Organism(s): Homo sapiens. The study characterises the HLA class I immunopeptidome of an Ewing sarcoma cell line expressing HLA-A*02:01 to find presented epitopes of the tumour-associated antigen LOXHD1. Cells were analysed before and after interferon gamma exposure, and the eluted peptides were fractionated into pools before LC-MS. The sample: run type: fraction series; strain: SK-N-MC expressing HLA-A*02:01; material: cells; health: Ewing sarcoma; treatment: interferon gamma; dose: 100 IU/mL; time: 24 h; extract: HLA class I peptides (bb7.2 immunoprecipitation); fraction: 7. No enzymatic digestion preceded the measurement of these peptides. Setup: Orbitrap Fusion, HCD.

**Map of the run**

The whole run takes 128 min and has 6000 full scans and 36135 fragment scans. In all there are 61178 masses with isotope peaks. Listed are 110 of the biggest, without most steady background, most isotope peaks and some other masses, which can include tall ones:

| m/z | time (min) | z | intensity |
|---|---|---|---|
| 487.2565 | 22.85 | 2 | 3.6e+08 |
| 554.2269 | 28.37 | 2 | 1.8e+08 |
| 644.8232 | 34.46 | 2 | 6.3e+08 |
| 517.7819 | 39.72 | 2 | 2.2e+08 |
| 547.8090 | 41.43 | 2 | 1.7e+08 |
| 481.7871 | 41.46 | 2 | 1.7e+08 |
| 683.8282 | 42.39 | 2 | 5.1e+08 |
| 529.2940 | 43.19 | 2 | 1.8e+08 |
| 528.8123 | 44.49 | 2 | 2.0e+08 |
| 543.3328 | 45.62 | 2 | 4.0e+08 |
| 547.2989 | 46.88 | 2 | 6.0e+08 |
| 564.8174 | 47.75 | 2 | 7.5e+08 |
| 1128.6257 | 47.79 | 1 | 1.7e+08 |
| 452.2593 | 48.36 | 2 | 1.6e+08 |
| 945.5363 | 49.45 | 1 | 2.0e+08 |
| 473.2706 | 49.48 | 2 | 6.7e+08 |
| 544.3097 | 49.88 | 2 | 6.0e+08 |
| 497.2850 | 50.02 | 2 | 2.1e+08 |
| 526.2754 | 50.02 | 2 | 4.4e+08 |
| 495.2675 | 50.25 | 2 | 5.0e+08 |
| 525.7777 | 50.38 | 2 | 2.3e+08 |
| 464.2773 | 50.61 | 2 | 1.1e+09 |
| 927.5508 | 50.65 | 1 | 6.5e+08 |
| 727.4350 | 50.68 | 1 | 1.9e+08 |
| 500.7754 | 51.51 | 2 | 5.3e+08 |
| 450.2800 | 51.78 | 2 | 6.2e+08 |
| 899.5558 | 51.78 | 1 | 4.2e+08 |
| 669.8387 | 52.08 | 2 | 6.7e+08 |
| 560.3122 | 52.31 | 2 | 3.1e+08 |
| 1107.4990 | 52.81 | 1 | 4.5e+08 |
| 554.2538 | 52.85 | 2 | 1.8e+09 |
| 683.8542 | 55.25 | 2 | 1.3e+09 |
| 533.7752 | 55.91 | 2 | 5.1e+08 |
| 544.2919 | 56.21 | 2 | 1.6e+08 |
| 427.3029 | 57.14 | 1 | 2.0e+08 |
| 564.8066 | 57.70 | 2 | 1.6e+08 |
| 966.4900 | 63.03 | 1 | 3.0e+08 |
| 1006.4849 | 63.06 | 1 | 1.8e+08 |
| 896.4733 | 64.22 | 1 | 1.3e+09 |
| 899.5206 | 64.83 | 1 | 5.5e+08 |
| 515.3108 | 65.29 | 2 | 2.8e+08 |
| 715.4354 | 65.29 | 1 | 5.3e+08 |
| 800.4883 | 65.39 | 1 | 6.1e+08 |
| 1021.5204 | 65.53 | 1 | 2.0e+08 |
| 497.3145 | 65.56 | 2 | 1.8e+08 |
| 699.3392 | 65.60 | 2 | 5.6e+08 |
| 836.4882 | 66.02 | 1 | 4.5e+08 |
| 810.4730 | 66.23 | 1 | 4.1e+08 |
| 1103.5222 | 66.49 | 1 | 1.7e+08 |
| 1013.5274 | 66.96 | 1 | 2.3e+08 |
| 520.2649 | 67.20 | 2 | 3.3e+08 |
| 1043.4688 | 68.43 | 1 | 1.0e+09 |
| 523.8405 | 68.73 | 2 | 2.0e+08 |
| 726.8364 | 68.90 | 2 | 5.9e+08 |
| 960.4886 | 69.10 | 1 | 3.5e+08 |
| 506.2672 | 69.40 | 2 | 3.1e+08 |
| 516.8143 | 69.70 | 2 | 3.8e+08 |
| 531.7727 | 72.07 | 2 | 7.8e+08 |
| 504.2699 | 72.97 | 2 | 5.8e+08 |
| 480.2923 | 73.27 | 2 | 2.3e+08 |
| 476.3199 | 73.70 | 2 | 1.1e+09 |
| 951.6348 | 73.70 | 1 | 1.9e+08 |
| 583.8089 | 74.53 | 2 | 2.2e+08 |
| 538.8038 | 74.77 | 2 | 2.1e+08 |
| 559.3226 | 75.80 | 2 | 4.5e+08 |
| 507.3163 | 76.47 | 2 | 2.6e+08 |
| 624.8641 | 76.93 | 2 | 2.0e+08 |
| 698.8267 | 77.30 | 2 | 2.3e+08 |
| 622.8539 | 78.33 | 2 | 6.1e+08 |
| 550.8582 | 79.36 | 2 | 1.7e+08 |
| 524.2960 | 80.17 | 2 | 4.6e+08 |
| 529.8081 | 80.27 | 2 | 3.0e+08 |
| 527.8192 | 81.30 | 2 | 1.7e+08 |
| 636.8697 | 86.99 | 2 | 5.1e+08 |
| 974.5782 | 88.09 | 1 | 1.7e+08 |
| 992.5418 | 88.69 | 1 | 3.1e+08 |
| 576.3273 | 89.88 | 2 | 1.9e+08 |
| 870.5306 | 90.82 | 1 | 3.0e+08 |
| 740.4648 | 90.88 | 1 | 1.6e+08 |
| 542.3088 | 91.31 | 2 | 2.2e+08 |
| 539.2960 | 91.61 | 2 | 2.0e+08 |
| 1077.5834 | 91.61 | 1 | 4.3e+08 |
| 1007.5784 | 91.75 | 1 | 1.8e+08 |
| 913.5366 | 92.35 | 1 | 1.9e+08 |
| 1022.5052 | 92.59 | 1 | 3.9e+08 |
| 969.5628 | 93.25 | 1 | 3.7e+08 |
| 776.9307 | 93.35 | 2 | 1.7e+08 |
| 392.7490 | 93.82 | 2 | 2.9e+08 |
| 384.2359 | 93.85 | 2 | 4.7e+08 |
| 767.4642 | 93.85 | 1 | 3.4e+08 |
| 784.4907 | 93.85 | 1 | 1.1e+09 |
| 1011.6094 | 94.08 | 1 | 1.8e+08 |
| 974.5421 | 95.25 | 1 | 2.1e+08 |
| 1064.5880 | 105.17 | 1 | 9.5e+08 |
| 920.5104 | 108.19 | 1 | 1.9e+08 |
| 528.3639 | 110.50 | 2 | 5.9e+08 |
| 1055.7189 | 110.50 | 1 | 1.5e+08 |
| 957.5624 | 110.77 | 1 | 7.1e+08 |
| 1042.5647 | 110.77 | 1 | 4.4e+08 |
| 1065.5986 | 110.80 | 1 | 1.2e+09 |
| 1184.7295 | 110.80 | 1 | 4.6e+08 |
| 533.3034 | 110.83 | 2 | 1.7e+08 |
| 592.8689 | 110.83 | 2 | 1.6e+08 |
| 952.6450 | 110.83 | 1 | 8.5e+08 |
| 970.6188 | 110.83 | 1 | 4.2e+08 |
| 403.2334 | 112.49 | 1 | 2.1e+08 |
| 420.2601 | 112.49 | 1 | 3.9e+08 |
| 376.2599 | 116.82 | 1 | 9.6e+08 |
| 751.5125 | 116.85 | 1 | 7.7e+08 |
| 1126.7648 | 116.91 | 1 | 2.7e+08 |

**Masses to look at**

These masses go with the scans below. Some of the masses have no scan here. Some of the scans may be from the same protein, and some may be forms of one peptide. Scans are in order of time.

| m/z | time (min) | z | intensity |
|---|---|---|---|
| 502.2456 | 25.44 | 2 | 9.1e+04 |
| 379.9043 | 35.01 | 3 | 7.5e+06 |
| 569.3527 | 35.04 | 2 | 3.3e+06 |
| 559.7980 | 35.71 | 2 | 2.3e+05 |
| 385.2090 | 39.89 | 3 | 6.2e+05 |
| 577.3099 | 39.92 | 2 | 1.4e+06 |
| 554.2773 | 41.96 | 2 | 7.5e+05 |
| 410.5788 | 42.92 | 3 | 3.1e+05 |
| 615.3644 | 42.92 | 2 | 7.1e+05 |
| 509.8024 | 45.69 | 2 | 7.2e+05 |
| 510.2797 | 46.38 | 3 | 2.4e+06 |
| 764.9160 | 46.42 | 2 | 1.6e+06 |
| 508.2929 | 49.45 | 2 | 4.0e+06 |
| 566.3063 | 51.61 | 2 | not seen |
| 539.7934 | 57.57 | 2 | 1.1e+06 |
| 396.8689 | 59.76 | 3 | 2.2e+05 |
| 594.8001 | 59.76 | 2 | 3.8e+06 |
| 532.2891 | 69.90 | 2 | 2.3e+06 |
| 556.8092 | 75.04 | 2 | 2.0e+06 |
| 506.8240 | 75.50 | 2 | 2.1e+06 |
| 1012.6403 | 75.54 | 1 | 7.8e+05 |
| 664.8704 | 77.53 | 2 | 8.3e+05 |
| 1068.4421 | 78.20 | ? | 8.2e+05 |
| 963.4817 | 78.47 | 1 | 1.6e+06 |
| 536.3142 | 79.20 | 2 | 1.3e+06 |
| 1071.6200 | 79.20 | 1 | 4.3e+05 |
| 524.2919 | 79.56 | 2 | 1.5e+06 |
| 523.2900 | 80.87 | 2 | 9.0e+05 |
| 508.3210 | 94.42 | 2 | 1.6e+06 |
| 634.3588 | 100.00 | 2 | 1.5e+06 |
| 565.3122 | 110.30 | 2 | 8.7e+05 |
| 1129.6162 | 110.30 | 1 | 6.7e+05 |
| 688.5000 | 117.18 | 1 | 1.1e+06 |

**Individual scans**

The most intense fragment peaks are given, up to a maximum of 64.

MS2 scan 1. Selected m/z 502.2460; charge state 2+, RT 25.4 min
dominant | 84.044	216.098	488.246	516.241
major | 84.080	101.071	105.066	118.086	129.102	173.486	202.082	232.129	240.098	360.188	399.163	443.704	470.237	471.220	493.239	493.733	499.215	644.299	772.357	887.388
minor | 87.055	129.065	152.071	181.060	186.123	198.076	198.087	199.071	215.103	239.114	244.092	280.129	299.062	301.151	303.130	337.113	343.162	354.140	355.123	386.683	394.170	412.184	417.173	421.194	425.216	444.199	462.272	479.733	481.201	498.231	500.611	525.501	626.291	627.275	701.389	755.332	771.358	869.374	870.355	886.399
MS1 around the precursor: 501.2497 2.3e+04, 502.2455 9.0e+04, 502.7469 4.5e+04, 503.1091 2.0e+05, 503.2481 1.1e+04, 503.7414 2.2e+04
What it could be:
1. SQSNVQQNV (99%)
Protein: Forkhead box protein J3 (FOXJ3, Q9UPW0)
Peak assignments:
m/z 84.044: imm. Q-NH3
m/z 87.055: imm. N
m/z 101.071: imm. Q
m/z 118.086: y(1)
m/z 198.087: b(2)-H2O
m/z 199.071: b(2)-NH3
m/z 202.082: internal-SN
m/z 215.103: y(2)-NH3
m/z 216.098: b(2)
m/z 232.129: y(2)
m/z 301.151: internal-SNV
m/z 303.130: b(3)
m/z 343.162: y(3)-NH3
m/z 360.188: y(3)
m/z 399.163: b(4)-H2O
m/z 417.173: b(4)
m/z 470.237: y(4)-H2O
m/z 471.220: y(4)-NH3
m/z 488.246: y(4)
m/z 493.239: parent-H2O++
m/z 493.733: parent-NH3++
m/z 498.231: b(5)-H2O
m/z 499.215: b(5)-NH3
m/z 516.241: b(5)
m/z 626.291: b(6)-H2O
m/z 627.275: b(6)-NH3
m/z 644.299: b(6)
m/z 755.332: b(7)-NH3
m/z 771.358: y(7)-NH3
m/z 772.357: b(7)
m/z 869.374: b(8)-NH3
m/z 886.399: b(8)

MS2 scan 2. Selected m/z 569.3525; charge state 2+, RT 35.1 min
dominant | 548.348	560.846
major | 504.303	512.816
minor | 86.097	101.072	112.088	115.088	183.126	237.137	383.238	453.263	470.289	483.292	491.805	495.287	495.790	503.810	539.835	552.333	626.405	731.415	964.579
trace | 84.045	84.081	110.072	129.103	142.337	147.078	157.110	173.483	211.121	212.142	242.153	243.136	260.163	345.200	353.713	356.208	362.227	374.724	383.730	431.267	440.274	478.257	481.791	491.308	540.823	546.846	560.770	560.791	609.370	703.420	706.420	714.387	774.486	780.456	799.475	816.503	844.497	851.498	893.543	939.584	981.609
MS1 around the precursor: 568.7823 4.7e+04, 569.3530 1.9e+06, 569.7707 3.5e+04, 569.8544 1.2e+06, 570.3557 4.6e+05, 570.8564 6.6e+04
What it could be:
1. RAQRPRLQL (99%)
Protein: Eukaryotic translation initiation factor 4H (EIF4H, Q15056)
Peak assignments:
m/z 84.045: imm. Q-NH3
m/z 86.097: imm. L/I
m/z 101.072: imm. Q
m/z 112.088: imm. R-NH3
m/z 211.121: b(2)-NH3
m/z 242.153: y(2)-H2O
m/z 243.136: y(2)-NH3
m/z 260.163: y(2)
m/z 356.208: b(3)
m/z 374.724: b(6)-NH3++
m/z 383.238: b(6)++
m/z 431.267: b(7)-NH3++
m/z 453.263: internal-AQRP
m/z 491.308: y(8)++
m/z 495.287: b(4)-NH3
m/z 503.810: b(8)++
m/z 560.846: parent-NH3++
m/z 609.370: b(5)
m/z 626.405: y(5)
m/z 893.543: y(7)-NH3
m/z 964.579: y(8)-NH3
m/z 981.609: y(8)

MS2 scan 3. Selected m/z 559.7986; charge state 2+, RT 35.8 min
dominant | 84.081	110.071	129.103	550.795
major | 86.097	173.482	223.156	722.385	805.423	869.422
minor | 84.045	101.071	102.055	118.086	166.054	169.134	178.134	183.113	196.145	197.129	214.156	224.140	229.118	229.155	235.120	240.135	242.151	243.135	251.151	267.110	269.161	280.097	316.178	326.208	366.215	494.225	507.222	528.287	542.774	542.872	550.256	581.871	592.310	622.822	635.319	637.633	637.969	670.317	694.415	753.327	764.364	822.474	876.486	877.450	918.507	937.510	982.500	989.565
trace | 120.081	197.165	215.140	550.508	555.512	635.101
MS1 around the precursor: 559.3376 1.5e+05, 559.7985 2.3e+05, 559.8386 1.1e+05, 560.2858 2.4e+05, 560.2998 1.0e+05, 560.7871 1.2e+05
What it could be:
1. QLLEKVQNM(ox) (95%)
Protein: Noelin (OLFM1, Q99784) (or a close relative)
Peak assignments:
m/z 84.045: imm. E-H2O
m/z 84.081: imm. K-NH3
m/z 86.097: imm. L/I
m/z 101.071: a(1)
m/z 102.055: imm. E
m/z 166.054: y(1)
m/z 214.156: a(2)
m/z 224.140: b(2)-H2O
m/z 242.151: b(2)
m/z 280.097: y(2)
m/z 507.222: y(4)
m/z 550.795: parent-H2O++
m/z 635.319: y(5)
m/z 694.415: b(6)-NH3
m/z 764.364: y(6)
m/z 822.474: b(7)-NH3
m/z 877.450: y(7)

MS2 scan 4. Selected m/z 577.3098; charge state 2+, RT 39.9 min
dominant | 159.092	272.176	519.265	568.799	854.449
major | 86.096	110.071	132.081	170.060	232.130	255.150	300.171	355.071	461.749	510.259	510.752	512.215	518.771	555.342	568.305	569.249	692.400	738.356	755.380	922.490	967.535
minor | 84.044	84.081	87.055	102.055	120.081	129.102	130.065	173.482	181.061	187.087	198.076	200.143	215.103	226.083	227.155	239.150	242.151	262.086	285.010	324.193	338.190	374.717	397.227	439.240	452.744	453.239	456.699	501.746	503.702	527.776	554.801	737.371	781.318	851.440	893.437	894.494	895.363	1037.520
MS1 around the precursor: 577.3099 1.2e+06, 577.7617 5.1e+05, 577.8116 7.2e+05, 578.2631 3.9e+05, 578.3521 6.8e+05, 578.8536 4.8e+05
What it could be:
1. WLVRHTENV (99%)
Protein: Nck-associated protein 1-like (NCKAP1L, P55160)
Peak assignments:
m/z 84.044: imm. E-H2O
m/z 86.096: imm. L/I
m/z 87.055: imm. N
m/z 102.055: imm. E
m/z 110.071: imm. H
m/z 159.092: imm. W
m/z 215.103: y(2)-NH3
m/z 232.130: y(2)
m/z 272.176: a(2)
m/z 300.171: b(2)
m/z 338.190: b(5)-NH3++
m/z 397.227: b(6)++
m/z 452.744: b(7)-H2O++
m/z 453.239: b(7)-NH3++
m/z 461.749: b(7)++
m/z 510.259: b(8)-NH3++
m/z 518.771: b(8)++
m/z 555.342: b(4)
m/z 568.305: parent-H2O++
m/z 568.799: parent-NH3++
m/z 692.400: b(5)
m/z 737.371: y(6)-H2O
m/z 738.356: y(6)-NH3
m/z 755.380: y(6)
m/z 854.449: y(7)
m/z 894.494: a(7)
m/z 922.490: b(7)
m/z 967.535: y(8)

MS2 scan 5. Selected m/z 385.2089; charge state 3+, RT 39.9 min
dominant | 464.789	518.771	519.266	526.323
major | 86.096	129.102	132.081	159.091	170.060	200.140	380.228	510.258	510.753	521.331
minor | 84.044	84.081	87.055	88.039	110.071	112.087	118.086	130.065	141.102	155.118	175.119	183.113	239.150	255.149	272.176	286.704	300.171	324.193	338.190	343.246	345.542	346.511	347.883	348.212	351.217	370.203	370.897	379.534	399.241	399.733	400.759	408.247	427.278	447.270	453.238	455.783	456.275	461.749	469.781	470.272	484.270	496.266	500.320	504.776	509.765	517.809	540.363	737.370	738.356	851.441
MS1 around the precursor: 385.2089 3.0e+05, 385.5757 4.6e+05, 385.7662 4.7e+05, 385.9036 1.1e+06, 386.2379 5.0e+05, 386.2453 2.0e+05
Same neutral mass as scan 4, at another charge and at about the same time. Shared peaks include that scan's b(2), b(7)++ and b(8)++.
What it could be:
1. WLVRHTENV (99%)
Protein: Nck-associated protein 1-like (NCKAP1L, P55160)
Peak assignments:
m/z 84.044: imm. E-H2O
m/z 86.096: imm. L/I
m/z 87.055: imm. N
m/z 110.071: imm. H
m/z 112.087: imm. R-NH3
m/z 118.086: y(1)
m/z 159.091: imm. W
m/z 272.176: a(2)
m/z 300.171: b(2)
m/z 338.190: b(5)-NH3++
m/z 379.534: parent-NH3+++
m/z 399.241: b(3)
m/z 453.238: b(7)-NH3++
m/z 461.749: b(7)++
m/z 484.270: y(8)++
m/z 509.765: b(8)-H2O++
m/z 510.258: b(8)-NH3++
m/z 518.771: b(8)++
m/z 737.370: y(6)-H2O
m/z 738.356: y(6)-NH3

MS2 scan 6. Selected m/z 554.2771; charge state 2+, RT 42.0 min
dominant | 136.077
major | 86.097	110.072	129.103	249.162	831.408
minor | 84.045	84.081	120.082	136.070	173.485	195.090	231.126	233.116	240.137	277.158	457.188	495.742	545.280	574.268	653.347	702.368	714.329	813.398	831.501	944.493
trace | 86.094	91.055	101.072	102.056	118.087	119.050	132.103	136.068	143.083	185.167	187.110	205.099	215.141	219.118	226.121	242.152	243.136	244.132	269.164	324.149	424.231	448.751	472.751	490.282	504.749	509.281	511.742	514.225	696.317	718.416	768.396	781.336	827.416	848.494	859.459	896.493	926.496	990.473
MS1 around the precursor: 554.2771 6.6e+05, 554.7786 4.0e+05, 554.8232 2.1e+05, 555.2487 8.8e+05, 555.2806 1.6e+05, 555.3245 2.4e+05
What it could be:
1. YLEKHGFDV (99%)
Protein: Lysine-specific demethylase 7A (KDM7A, Q6ZMT4)
Peak assignments:
m/z 84.045: imm. E-H2O
m/z 84.081: imm. K-NH3
m/z 86.097: imm. L/I
m/z 102.056: imm. E
m/z 110.072: imm. H
m/z 118.087: y(1)
m/z 120.082: imm. F
m/z 136.077: imm. Y
m/z 195.090: internal-HG
m/z 205.099: internal-GF
m/z 215.141: internal-LE-CO
m/z 233.116: y(2)
m/z 243.136: internal-LE
m/z 249.162: a(2)
m/z 277.158: b(2)
m/z 457.188: internal-HGFD
m/z 472.751: y(8)++
m/z 495.742: b(8)++
m/z 545.280: parent-H2O++
m/z 574.268: y(5)
m/z 653.347: b(5)-H2O
m/z 702.368: y(6)
m/z 813.398: y(7)-H2O
m/z 831.408: y(7)
m/z 944.493: y(8)
m/z 990.473: b(8)

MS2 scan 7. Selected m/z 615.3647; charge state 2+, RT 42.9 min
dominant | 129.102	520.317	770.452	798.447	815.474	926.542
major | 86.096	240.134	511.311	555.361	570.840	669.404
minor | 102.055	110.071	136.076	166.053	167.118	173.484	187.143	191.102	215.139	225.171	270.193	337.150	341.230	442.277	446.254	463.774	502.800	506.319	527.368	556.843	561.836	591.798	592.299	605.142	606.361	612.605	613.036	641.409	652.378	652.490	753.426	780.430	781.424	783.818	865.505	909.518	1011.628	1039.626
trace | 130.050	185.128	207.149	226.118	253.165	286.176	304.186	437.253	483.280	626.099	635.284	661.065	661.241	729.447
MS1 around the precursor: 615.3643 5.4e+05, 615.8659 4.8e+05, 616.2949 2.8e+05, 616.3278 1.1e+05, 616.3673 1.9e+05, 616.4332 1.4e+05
What it could be:
1. RLATLNEKLTA (99%)
Protein: Protein BRICK1 (BRK1, Q8WUW1)
Peak assignments:
m/z 86.096: imm. L/I
m/z 102.055: imm. E
m/z 185.128: internal-LA
m/z 187.143: internal-TL-CO
m/z 191.102: y(2)
m/z 215.139: internal-TL
m/z 253.165: b(2)-NH3
m/z 270.193: b(2)
m/z 286.176: y(3)-H2O
m/z 304.186: y(3)
m/z 341.230: b(3)
m/z 442.277: b(4)
m/z 463.774: b(8)++
m/z 511.311: b(9)-H2O++
m/z 520.317: b(9)++
m/z 527.368: a(5)
m/z 555.361: b(5)
m/z 561.836: b(10)-H2O++
m/z 570.840: b(10)++
m/z 606.361: parent-H2O++
m/z 641.409: a(6)
m/z 652.378: b(6)-NH3
m/z 669.404: b(6)
m/z 770.452: a(7)
m/z 780.430: b(7)-H2O
m/z 781.424: b(7)-NH3
m/z 798.447: b(7)
m/z 909.518: b(8)-NH3
m/z 926.542: b(8)
m/z 1011.628: a(9)
m/z 1039.626: b(9)

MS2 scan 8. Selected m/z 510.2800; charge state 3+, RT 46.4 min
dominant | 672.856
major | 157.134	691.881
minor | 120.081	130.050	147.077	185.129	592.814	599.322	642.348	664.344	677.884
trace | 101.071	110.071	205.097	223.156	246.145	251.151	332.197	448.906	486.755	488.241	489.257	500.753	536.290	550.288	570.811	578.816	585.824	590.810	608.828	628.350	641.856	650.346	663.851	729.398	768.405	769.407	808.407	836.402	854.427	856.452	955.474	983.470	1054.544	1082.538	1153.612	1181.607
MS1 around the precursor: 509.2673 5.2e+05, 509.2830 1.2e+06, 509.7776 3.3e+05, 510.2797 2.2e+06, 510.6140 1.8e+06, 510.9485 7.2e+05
What it could be:
1. AIFGGARPREEVVQ (99%)
Protein: Eukaryotic translation initiation factor 4H (EIF4H, Q15056)
Peak assignments:
m/z 101.071: imm. Q
m/z 120.081: imm. F
m/z 130.050: y(1)-NH3
m/z 147.077: y(1)
m/z 157.134: a(2)
m/z 185.129: b(2)
m/z 205.097: internal-FG
m/z 246.145: y(2)
m/z 332.197: b(3)
m/z 448.906: y(12)+++
m/z 570.811: y(10)++
m/z 590.810: y(11)-NH3++
m/z 592.814: b(11)++
m/z 599.322: y(11)++
m/z 642.348: b(12)++
m/z 663.851: y(12)-H2O++
m/z 664.344: y(12)-NH3++
m/z 672.856: y(12)++
m/z 691.881: b(13)++
m/z 729.398: y(13)++
m/z 856.452: y(7)

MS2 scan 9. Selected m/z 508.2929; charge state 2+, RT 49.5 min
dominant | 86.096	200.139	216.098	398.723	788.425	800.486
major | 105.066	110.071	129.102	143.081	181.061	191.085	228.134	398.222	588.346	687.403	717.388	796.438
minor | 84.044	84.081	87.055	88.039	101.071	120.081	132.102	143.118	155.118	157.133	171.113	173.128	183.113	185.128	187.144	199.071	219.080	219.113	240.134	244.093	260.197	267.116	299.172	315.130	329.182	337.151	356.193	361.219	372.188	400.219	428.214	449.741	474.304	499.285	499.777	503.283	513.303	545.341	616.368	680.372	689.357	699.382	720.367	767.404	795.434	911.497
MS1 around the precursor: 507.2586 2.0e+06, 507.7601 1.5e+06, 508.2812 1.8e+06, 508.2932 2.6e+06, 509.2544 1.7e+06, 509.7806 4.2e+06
What it could be:
1. SQIALNEKL (99%)
Protein: Eukaryotic translation initiation factor 3 subunit F (EIF3F, O00303)
Peak assignments:
m/z 84.044: imm. E-H2O
m/z 84.081: imm. K-NH3
m/z 86.096: imm. L/I
m/z 87.055: imm. N
m/z 101.071: imm. Q
m/z 132.102: y(1)
m/z 199.071: b(2)-NH3
m/z 216.098: b(2)
m/z 260.197: y(2)
m/z 299.172: internal-ALN
m/z 329.182: b(3)
m/z 372.188: internal-NEK
m/z 400.219: b(4)
m/z 428.214: internal-ALNE
m/z 499.285: parent-H2O++
m/z 499.777: parent-NH3++
m/z 503.283: y(4)
m/z 513.303: b(5)
m/z 616.368: y(5)
m/z 687.403: y(6)
m/z 800.486: y(7)

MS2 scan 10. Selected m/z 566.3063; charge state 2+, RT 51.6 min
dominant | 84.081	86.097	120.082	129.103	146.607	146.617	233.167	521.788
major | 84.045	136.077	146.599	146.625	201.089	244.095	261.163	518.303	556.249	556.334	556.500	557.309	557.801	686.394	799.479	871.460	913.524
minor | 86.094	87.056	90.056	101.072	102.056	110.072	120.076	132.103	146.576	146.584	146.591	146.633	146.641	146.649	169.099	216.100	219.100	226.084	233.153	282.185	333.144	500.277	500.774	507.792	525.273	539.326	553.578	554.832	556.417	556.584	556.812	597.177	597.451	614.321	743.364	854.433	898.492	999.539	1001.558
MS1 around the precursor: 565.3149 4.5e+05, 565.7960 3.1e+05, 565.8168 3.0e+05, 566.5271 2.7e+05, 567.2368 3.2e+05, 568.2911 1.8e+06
What it could be:
1. FLKEPALNEA (99%)
Protein: Proteasome activator complex subunit 1 (PSME1, Q06323)
Peak assignments:
m/z 84.045: imm. E-H2O
m/z 84.081: imm. K-NH3
m/z 86.097: imm. L/I
m/z 87.056: imm. N
m/z 90.056: y(1)
m/z 102.056: imm. E
m/z 120.082: imm. F
m/z 169.099: internal-PA
m/z 201.089: y(2)-H2O
m/z 216.100: internal-NE-CO
m/z 219.100: y(2)
m/z 226.084: internal-NE-H2O
m/z 233.167: a(2)
m/z 244.095: internal-NE
m/z 261.163: b(2)
m/z 282.185: internal-PAL
m/z 333.144: y(3)
m/z 518.303: b(4)
m/z 521.788: b(9)++
m/z 525.273: internal-PALNE
m/z 557.309: parent-H2O++
m/z 557.801: parent-NH3++
m/z 614.321: y(6)
m/z 686.394: b(6)
m/z 743.364: y(7)
m/z 799.479: b(7)
m/z 854.433: y(8)-NH3
m/z 871.460: y(8)
m/z 913.524: b(8)

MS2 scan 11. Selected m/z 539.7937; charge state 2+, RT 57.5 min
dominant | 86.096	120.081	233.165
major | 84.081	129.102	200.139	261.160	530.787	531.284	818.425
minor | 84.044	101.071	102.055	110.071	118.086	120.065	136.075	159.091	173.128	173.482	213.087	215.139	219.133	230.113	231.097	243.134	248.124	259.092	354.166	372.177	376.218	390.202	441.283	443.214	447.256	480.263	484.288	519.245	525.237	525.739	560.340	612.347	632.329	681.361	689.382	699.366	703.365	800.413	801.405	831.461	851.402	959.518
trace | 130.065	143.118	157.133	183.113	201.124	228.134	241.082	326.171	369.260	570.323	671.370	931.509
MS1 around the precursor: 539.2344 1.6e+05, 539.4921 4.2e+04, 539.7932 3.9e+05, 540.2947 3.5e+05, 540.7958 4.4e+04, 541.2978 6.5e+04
What it could be:
1. FLEELAKQT (99%)
Protein: Nck-associated protein 1-like (NCKAP1L, P55160)
Peak assignments:
m/z 84.044: imm. E-H2O
m/z 84.081: imm. K-NH3
m/z 86.096: imm. L/I
m/z 101.071: imm. Q
m/z 102.055: y(1)-H2O
m/z 120.065: y(1)
m/z 120.081: imm. F
m/z 200.139: internal-AK
m/z 215.139: internal-LE-CO
m/z 230.113: y(2)-H2O
m/z 231.097: y(2)-NH3
m/z 233.165: a(2)
m/z 241.082: internal-EE-H2O
m/z 243.134: internal-LE
m/z 248.124: y(2)
m/z 259.092: internal-EE
m/z 261.160: b(2)
m/z 354.166: internal-LEE-H2O
m/z 372.177: internal-LEE
m/z 376.218: y(3)
m/z 390.202: b(3)
m/z 441.283: internal-LAKQ
m/z 443.214: internal-EELA
m/z 447.256: y(4)
m/z 480.263: b(8)++
m/z 519.245: b(4)
m/z 530.787: parent-H2O++
m/z 531.284: parent-NH3++
m/z 560.340: y(5)
m/z 632.329: b(5)
m/z 671.370: y(6)-H2O
m/z 689.382: y(6)
m/z 703.365: b(6)
m/z 800.413: y(7)-H2O
m/z 801.405: y(7)-NH3
m/z 818.425: y(7)
m/z 831.461: b(7)
m/z 931.509: y(8)
m/z 959.518: b(8)

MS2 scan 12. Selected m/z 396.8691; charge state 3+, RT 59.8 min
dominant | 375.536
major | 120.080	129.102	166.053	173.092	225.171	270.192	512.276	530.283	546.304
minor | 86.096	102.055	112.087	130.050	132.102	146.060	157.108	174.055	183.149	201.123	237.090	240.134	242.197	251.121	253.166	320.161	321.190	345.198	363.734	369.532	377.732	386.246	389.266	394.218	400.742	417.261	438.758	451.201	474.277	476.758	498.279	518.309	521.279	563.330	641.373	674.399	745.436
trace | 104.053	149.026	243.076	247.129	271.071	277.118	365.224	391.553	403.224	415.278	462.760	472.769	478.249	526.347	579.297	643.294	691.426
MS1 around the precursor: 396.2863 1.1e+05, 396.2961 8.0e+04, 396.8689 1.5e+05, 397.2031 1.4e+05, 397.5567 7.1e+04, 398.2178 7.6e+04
What it could be:
1. RIFEKMFAM(ox) (99%)
Protein: Nck-associated protein 1-like (NCKAP1L, P55160)
Peak assignments:
m/z 86.096: imm. L/I
m/z 102.055: imm. E
m/z 104.053: imm. M
m/z 112.087: imm. R-NH3
m/z 120.080: imm. F
m/z 166.053: y(1)
m/z 173.092: y(2)-CH4SO
m/z 237.090: y(2)
m/z 242.197: a(2)
m/z 253.166: b(2)-NH3
m/z 270.192: b(2)
m/z 320.161: y(3)-CH4SO
m/z 375.536: parent-CH4SO+++
m/z 389.266: a(3)
m/z 394.218: b(6)-H2O++
m/z 403.224: b(6)++
m/z 417.261: b(3)
m/z 451.201: y(7)-H2O++
m/z 476.758: b(7)++
m/z 478.249: internal-KMFA
m/z 512.276: b(8)++
m/z 518.309: a(4)
m/z 546.304: b(4)
m/z 579.297: y(5)-CH4SO
m/z 643.294: y(5)
m/z 674.399: b(5)

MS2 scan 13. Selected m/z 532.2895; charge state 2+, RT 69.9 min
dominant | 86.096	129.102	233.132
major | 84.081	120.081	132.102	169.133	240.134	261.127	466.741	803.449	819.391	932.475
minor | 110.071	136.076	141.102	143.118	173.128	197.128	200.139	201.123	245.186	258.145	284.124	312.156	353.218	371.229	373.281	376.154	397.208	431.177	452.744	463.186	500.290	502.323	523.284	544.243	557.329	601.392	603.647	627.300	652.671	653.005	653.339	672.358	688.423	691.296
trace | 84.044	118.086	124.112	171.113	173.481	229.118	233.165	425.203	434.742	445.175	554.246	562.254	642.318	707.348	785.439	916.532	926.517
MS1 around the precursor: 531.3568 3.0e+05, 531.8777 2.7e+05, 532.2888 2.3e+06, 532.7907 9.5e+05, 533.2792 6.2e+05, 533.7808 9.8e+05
What it could be:
1. M(ox)LDSVEKLL (99%)
Protein: Nck-associated protein 1-like (NCKAP1L, P55160)
Peak assignments:
m/z 84.044: imm. E-H2O
m/z 84.081: imm. K-NH3
m/z 86.096: imm. L/I
m/z 132.102: y(1)
m/z 197.128: b(2)-CH4SO
m/z 201.123: internal-LD-CO
m/z 229.118: internal-LD
m/z 233.132: a(2)
m/z 240.134: internal-EK-H2O
m/z 245.186: y(2)
m/z 258.145: internal-EK
m/z 261.127: b(2)
m/z 312.156: b(3)-CH4SO
m/z 353.218: internal-EKL-H2O
m/z 371.229: internal-EKL
m/z 373.281: y(3)
m/z 376.154: b(3)
m/z 431.177: internal-DSVE
m/z 445.175: b(4)-H2O
m/z 463.186: b(4)
m/z 466.741: b(8)++
m/z 500.290: parent-CH4SO++
m/z 502.323: y(4)
m/z 523.284: parent-H2O++
m/z 544.243: b(5)-H2O
m/z 562.254: b(5)
m/z 601.392: y(5)
m/z 627.300: b(6)-CH4SO
m/z 688.423: y(6)
m/z 691.296: b(6)
m/z 785.439: y(7)-H2O
m/z 803.449: y(7)
m/z 819.391: b(7)
m/z 916.532: y(8)
m/z 932.475: b(8)

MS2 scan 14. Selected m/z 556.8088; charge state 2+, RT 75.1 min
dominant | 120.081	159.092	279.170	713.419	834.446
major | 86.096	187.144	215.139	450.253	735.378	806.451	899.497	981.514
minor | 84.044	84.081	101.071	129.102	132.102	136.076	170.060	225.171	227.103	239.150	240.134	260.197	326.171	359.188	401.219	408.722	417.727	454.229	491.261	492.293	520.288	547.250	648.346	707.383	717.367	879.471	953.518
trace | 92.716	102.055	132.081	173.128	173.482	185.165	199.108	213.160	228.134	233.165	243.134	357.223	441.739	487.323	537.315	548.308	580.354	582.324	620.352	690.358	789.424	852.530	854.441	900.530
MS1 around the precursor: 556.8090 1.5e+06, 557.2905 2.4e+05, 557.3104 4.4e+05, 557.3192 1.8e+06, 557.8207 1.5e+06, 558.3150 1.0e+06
What it could be:
1. RLSYQSVFL (99%)
Protein: Integral membrane protein GPR137B (GPR137B, O60478)
Peak assignments:
m/z 84.044: imm. Q-NH3
m/z 86.096: imm. L/I
m/z 101.071: imm. Q
m/z 120.081: imm. F
m/z 132.102: y(1)
m/z 136.076: imm. Y
m/z 279.170: y(2)
m/z 357.223: b(3)
m/z 359.188: b(6)-H2O++
m/z 408.722: b(7)-H2O++
m/z 417.727: b(7)++
m/z 491.261: b(8)++
m/z 492.293: a(4)
m/z 520.288: b(4)
m/z 620.352: a(5)
m/z 648.346: b(5)
m/z 707.383: a(6)
m/z 717.367: b(6)-H2O
m/z 735.378: b(6)
m/z 806.451: a(7)
m/z 834.446: b(7)
m/z 953.518: a(8)
m/z 981.514: b(8)
Apparently also in the isolation window: TLWPEVQKL [z=2] - b(2) 215.139, y(2) 260.197, b(3) 401.219, y(4) 487.323, y(6) 713.419, b(7) 854.441, y(7) 899.497

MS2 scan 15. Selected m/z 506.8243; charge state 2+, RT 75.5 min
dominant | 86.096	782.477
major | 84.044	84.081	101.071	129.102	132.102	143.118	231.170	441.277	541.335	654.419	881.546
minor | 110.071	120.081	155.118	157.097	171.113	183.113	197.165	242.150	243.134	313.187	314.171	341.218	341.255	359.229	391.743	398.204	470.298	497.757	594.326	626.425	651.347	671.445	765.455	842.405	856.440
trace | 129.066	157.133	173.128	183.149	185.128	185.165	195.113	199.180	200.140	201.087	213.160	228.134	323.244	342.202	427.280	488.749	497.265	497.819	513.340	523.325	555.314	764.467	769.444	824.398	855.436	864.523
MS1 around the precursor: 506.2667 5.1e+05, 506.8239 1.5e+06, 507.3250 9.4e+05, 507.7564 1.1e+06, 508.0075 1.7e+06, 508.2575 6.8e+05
What it could be:
1. KVLEALQVL (99%)
Protein: WD repeat-containing protein 26 (WDR26, Q9H7D7)
Peak assignments:
m/z 84.044: imm. E-H2O
m/z 84.081: imm. K-NH3
m/z 86.096: imm. L/I
m/z 101.071: imm. Q
m/z 132.102: y(1)
m/z 157.133: internal-AL-CO
m/z 185.128: internal-AL
m/z 200.140: internal-QV-CO
m/z 201.087: internal-EA
m/z 213.160: y(2)-H2O
m/z 228.134: internal-QV
m/z 231.170: y(2)
m/z 242.150: internal-LQ
m/z 243.134: internal-LE
m/z 313.187: internal-ALQ
m/z 314.171: internal-LEA
m/z 323.244: b(3)-H2O
m/z 341.218: y(3)-H2O
m/z 341.255: b(3)
m/z 342.202: y(3)-NH3
m/z 359.229: y(3)
m/z 391.743: b(7)++
m/z 441.277: b(8)++
m/z 470.298: b(4)
m/z 497.819: parent-H2O++
m/z 513.340: a(5)
m/z 523.325: b(5)-H2O
m/z 541.335: b(5)
m/z 626.425: a(6)
m/z 654.419: b(6)
m/z 764.467: b(7)-H2O
m/z 765.455: b(7)-NH3
m/z 782.477: b(7)
m/z 864.523: b(8)-NH3
m/z 881.546: b(8)

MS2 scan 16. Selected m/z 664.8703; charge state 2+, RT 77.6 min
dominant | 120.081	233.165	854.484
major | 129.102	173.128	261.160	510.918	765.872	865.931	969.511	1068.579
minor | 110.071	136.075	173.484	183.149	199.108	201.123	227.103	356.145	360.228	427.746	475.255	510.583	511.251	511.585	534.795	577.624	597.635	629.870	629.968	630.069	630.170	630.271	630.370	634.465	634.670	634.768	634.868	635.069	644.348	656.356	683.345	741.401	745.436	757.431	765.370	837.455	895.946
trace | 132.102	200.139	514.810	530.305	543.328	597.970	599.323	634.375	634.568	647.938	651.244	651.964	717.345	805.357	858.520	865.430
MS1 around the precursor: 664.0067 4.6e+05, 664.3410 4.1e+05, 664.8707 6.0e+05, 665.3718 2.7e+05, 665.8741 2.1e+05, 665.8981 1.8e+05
What it could be:
1. FLVDPLNNQRL (99%)
Protein: Epiplakin (EPPK1, P58107)
Peak assignments:
m/z 120.081: imm. F
m/z 132.102: y(1)
m/z 233.165: a(2)
m/z 261.160: b(2)
m/z 360.228: b(3)
m/z 427.746: y(7)++
m/z 475.255: b(4)
m/z 530.305: y(4)
m/z 534.795: y(9)++
m/z 599.323: b(10)++
m/z 644.348: y(5)
m/z 656.356: parent-NH3++
m/z 757.431: y(6)
m/z 837.455: y(7)-NH3
m/z 854.484: y(7)
m/z 969.511: y(8)
m/z 1068.579: y(9)

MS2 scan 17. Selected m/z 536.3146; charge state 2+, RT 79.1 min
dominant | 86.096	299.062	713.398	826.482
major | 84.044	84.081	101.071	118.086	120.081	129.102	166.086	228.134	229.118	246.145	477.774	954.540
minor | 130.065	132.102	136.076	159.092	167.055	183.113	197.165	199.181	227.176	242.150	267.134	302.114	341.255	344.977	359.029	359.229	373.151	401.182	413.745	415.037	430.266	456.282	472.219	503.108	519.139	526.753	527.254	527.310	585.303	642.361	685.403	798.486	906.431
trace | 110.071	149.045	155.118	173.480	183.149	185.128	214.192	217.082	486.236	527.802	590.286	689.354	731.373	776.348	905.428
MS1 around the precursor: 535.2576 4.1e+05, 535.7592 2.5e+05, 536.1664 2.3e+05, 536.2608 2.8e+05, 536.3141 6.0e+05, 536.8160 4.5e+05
What it could be:
1. KIVDWAIQV (99%)
Protein: Acyl-CoA dehydrogenase family member 11 (ACAD11, Q709F0)
Peak assignments:
m/z 84.044: imm. Q-NH3
m/z 84.081: imm. K-NH3
m/z 86.096: imm. L/I
m/z 101.071: imm. Q
m/z 118.086: y(1)
m/z 159.092: imm. W
m/z 185.128: internal-AI
m/z 214.192: a(2)
m/z 228.134: y(2)-H2O
m/z 229.118: y(2)-NH3
m/z 242.150: internal-IQ
m/z 246.145: y(2)
m/z 302.114: internal-DW
m/z 341.255: b(3)
m/z 359.229: y(3)
m/z 373.151: internal-DWA
m/z 401.182: internal-VDW
m/z 413.745: b(7)++
m/z 430.266: y(4)
m/z 456.282: b(4)
m/z 472.219: internal-VDWA
m/z 477.774: b(8)++
m/z 486.236: internal-DWAI
m/z 527.310: parent-H2O++
m/z 527.802: parent-NH3++
m/z 642.361: b(5)
m/z 685.403: a(6)
m/z 713.398: b(6)
m/z 731.373: y(6)
m/z 798.486: a(7)
m/z 826.482: b(7)
m/z 954.540: b(8)

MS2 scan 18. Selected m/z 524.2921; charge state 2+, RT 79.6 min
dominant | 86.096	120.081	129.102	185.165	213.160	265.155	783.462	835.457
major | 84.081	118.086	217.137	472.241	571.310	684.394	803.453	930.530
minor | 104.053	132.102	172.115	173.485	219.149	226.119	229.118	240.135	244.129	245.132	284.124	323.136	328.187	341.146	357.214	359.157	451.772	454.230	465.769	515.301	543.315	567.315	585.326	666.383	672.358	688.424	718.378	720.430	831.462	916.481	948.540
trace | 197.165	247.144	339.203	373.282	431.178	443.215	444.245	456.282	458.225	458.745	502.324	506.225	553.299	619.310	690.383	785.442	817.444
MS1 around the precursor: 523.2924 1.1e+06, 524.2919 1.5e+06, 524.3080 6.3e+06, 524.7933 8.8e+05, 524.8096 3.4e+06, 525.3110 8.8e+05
Against scan 13, the neutral mass is about 15.99 Da lighter. Shared peaks include scan 13's y(1), y(3), y(4), y(6) and y(7). Moved by the same mass, divided by the ion's charge: scan 13's b(2) to 245.132, b(8) to 916.481, b(8)++ to 458.745.
What it could be:
1. MLDSVEKLL (95%)
Protein: Nck-associated protein 1-like (NCKAP1L, P55160)
Peak assignments:
m/z 84.081: imm. K-NH3
m/z 86.096: imm. L/I
m/z 104.053: imm. M
m/z 132.102: y(1)
m/z 217.137: a(2)
m/z 245.132: b(2)
m/z 373.282: y(3)
m/z 458.745: b(8)++
m/z 502.324: y(4)
m/z 688.424: y(6)
m/z 785.442: y(7)-H2O
m/z 803.453: y(7)
m/z 916.481: b(8)
Apparently also in the isolation window: VLDDKLVFV [z=2] - y(1) 118.086, b(2) 213.160, y(2) 265.155, b(3) 328.187, b(4) 443.215, b(5) 571.310, b(6) 684.394, y(6) 720.430, b(7) 783.462, y(7) 835.457, b(8) 930.530, y(8) 948.540

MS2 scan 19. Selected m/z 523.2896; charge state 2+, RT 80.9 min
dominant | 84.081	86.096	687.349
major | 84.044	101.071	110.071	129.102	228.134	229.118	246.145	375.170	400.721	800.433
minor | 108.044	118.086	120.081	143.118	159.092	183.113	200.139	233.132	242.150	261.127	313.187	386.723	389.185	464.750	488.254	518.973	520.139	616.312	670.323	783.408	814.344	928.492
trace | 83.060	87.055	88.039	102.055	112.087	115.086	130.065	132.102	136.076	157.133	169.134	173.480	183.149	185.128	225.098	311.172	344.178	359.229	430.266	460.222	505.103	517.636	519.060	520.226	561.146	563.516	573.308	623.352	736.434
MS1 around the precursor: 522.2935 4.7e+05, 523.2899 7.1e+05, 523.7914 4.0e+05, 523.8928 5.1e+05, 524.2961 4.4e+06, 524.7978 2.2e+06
What it could be:
1. NLM(ox)IQAIQV (70%)
2. M(ox)VQLQALQV (30%)
Protein: Putative homeobox protein Meis3-like 1 (MEIS3P1, A6NDR6) (or a close relative), if the peptide is right
Peak assignments (top candidate):
m/z 84.044: imm. Q-NH3
m/z 86.096: imm. L/I
m/z 87.055: a(1)
m/z 101.071: imm. Q
m/z 118.086: y(1)
m/z 157.133: internal-AI-CO
m/z 185.128: internal-AI
m/z 200.139: a(2)
m/z 228.134: b(2)
m/z 229.118: y(2)-NH3
m/z 233.132: internal-LM(ox)-CO
m/z 242.150: internal-IQ
m/z 246.145: y(2)
m/z 261.127: internal-LM(ox)
m/z 311.172: b(3)-CH4SO
m/z 313.187: internal-IQA
m/z 359.229: y(3)
m/z 375.170: b(3)
m/z 389.185: internal-M(ox)IQ
m/z 430.266: y(4)
m/z 460.222: internal-M(ox)IQA
m/z 488.254: b(4)
m/z 616.312: b(5)
m/z 623.352: b(6)-CH4SO
m/z 670.323: b(6)-NH3
m/z 687.349: b(6)
m/z 736.434: b(7)-CH4SO
m/z 783.408: b(7)-NH3
m/z 800.433: b(7)
m/z 928.492: b(8)

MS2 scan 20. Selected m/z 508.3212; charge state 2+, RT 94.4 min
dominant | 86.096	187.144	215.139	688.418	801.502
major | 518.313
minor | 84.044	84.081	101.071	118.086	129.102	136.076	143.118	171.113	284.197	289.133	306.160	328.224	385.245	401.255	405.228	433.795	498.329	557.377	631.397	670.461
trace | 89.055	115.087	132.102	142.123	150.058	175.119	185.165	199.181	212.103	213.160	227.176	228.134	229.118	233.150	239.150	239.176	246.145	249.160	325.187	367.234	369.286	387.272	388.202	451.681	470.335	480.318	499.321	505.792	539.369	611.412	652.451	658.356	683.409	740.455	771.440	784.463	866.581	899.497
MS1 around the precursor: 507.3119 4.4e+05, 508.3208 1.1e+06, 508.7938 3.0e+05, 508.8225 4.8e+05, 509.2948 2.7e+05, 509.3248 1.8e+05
What it could be:
1. TLLGIIVRM (99%)
Protein: WD repeat-containing protein 26 (WDR26, Q9H7D7)
Peak assignments:
m/z 86.096: imm. L/I
m/z 150.058: y(1)
m/z 185.165: internal-IV-CO
m/z 187.144: a(2)
m/z 199.181: internal-LL-CO
m/z 213.160: internal-IV
m/z 215.139: b(2)
m/z 227.176: internal-LL
m/z 284.197: internal-LLG
m/z 289.133: y(2)-NH3
m/z 306.160: y(2)
m/z 328.224: b(3)
m/z 367.234: b(4)-H2O
m/z 385.245: b(4)
m/z 388.202: y(3)-NH3
m/z 401.255: y(7)++
m/z 405.228: y(3)
m/z 433.795: b(8)++
m/z 470.335: a(5)
m/z 480.318: b(5)-H2O
m/z 498.329: b(5)
m/z 518.313: y(4)
m/z 611.412: b(6)
m/z 631.397: y(5)
m/z 688.418: y(6)
m/z 801.502: y(7)
m/z 866.581: b(8)
Apparently also in the isolation window: GLYPNLIQV [z=2] - y(1) 118.086, b(2) 171.113, y(2) 246.145, b(6) 658.356, y(6) 683.409, b(7) 771.440, b(8) 899.497

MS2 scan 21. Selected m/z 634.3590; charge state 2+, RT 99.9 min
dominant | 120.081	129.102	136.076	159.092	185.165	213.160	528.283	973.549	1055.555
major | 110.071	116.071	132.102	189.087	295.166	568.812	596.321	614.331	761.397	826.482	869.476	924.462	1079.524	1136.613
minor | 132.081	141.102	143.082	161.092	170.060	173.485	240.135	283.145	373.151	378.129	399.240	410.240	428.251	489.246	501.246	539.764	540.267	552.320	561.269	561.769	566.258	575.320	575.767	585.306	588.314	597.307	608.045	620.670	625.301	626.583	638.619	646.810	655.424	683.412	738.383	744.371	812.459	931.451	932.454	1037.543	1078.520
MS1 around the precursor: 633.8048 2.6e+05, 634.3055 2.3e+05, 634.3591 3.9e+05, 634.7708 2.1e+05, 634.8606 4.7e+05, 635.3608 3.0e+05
What it could be:
1. VLWGEKIFYL (99%)
Protein: Lysine-specific demethylase 7A (KDM7A, Q6ZMT4)
Peak assignments:
m/z 120.081: imm. F
m/z 132.102: y(1)
m/z 136.076: imm. Y
m/z 159.092: imm. W
m/z 185.165: a(2)
m/z 213.160: b(2)
m/z 295.166: y(2)
m/z 373.151: internal-WGE
m/z 399.240: b(3)
m/z 428.251: internal-GEKI
m/z 501.246: internal-WGEK
m/z 528.283: y(8)++
m/z 552.320: internal-KIFY
m/z 568.812: b(9)++
m/z 585.306: b(5)
m/z 683.412: y(5)
m/z 812.459: y(6)
m/z 826.482: b(7)
m/z 869.476: y(7)
m/z 973.549: b(8)
m/z 1037.543: y(8)-H2O
m/z 1055.555: y(8)
m/z 1136.613: b(9)

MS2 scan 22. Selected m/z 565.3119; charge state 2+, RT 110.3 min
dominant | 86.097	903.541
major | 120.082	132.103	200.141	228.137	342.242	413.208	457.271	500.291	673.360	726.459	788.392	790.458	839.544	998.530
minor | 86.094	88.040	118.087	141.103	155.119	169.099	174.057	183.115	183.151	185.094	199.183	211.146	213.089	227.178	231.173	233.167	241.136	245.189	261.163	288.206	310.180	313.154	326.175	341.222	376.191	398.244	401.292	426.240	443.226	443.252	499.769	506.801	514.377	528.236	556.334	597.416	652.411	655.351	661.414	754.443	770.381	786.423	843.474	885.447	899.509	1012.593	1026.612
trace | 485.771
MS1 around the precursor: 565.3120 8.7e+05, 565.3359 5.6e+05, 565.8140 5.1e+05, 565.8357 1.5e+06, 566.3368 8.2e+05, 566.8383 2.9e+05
What it could be:
1. FLDPSLDPLL (99%)
Protein: Histone-lysine N-methyltransferase 2C (KMT2C, Q8NEZ4)
Peak assignments:
m/z 86.097: imm. L/I
m/z 88.040: imm. D
m/z 120.082: imm. F
m/z 132.103: y(1)
m/z 183.151: internal-PL-CO
m/z 185.094: internal-PS
m/z 211.146: internal-PL
m/z 213.089: internal-DP
m/z 227.178: y(2)-H2O
m/z 233.167: a(2)
m/z 245.189: y(2)
m/z 261.163: b(2)
m/z 326.175: internal-LDP
m/z 342.242: y(3)
m/z 376.191: b(3)
m/z 413.208: internal-LDPS
m/z 457.271: y(4)
m/z 655.351: b(6)-H2O
m/z 673.360: b(6)
m/z 754.443: y(7)
m/z 770.381: b(7)-H2O
m/z 788.392: b(7)
m/z 885.447: b(8)
m/z 998.530: b(9)
Apparently also in the isolation window: NILEM(ox)LLRL [z=2] - b(2) 228.137, y(2) 288.206, b(3) 341.222, y(3) 401.292, y(4) 514.377, y(5) 661.414, y(6) 790.458, b(7) 843.474, y(7) 903.541

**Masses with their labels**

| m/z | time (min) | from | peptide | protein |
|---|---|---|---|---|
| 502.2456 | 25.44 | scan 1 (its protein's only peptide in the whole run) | SQSNVQQNV | FOXJ3 (rests on one peptide) |
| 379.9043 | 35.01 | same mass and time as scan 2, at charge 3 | RAQRPRLQL | EIF4H |
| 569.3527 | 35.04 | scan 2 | RAQRPRLQL | EIF4H |
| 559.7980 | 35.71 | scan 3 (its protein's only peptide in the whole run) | QLLEKVQNM(ox) | OLFM1 (or a close relative) (rests on one peptide) |
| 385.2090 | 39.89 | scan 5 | WLVRHTENV | NCKAP1L |
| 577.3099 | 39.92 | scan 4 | WLVRHTENV | NCKAP1L |
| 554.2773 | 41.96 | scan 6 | YLEKHGFDV | KDM7A |
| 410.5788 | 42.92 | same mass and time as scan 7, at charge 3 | RLATLNEKLTA | BRK1 |
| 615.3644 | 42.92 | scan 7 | RLATLNEKLTA | BRK1 |
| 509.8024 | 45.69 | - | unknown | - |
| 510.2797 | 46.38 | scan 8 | AIFGGARPREEVVQ | EIF4H |
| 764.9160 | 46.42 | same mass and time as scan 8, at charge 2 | AIFGGARPREEVVQ | EIF4H |
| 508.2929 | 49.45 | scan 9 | SQIALNEKL | EIF3F |
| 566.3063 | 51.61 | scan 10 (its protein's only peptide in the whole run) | FLKEPALNEA | PSME1 (rests on one peptide) |
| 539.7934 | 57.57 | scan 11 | FLEELAKQT | NCKAP1L |
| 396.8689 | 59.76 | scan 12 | RIFEKMFAM(ox) | NCKAP1L |
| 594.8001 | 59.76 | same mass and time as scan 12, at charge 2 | RIFEKMFAM(ox) | NCKAP1L |
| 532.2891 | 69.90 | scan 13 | M(ox)LDSVEKLL | NCKAP1L |
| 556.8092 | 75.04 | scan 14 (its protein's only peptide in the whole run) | RLSYQSVFL | GPR137B (rests on one peptide) |
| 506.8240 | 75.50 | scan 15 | KVLEALQVL | WDR26 |
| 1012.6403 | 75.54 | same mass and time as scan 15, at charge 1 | KVLEALQVL | WDR26 |
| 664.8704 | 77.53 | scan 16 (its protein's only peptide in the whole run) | FLVDPLNNQRL | EPPK1 (rests on one peptide) |
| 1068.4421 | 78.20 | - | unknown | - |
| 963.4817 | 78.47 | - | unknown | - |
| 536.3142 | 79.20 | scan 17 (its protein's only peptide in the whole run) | KIVDWAIQV | ACAD11 (rests on one peptide) |
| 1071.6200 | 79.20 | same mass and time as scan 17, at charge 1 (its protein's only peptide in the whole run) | KIVDWAIQV | ACAD11 (rests on one peptide) |
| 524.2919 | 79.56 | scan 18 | MLDSVEKLL | NCKAP1L |
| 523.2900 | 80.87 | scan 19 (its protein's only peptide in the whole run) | NLM(ox)IQAIQV (uncertain) | MEIS3P1 (or a close relative), if the peptide is right (rests on one peptide) |
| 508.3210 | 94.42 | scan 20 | TLLGIIVRM | WDR26 |
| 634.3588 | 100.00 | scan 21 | VLWGEKIFYL | KDM7A |
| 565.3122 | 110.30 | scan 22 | FLDPSLDPLL | KMT2C |
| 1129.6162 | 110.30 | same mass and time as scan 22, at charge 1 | FLDPSLDPLL | KMT2C |
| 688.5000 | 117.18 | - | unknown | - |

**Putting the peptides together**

- Scans 2 and 8: 2 peptides of Eukaryotic translation initiation factor 4H (EIF4H, Q15056). These scans cover residues 205-213 and 231-244 of its 248 residues.
- Scans 4, 5, 11, 12, 13 and 18: 4 peptides of Nck-associated protein 1-like (NCKAP1L, P55160). These scans cover residues 382-390, 524-532, 546-554 and 601-609 of its 1127 residues.
- Scans 6 and 21: 2 peptides of Lysine-specific demethylase 7A (KDM7A, Q6ZMT4). These scans cover residues 150-158 and 294-303 of its 941 residues.
- Scans 15 and 20: 2 peptides of WD repeat-containing protein 26 (WDR26, Q9H7D7). These scans cover residues 203-211 and 228-236 of its 661 residues.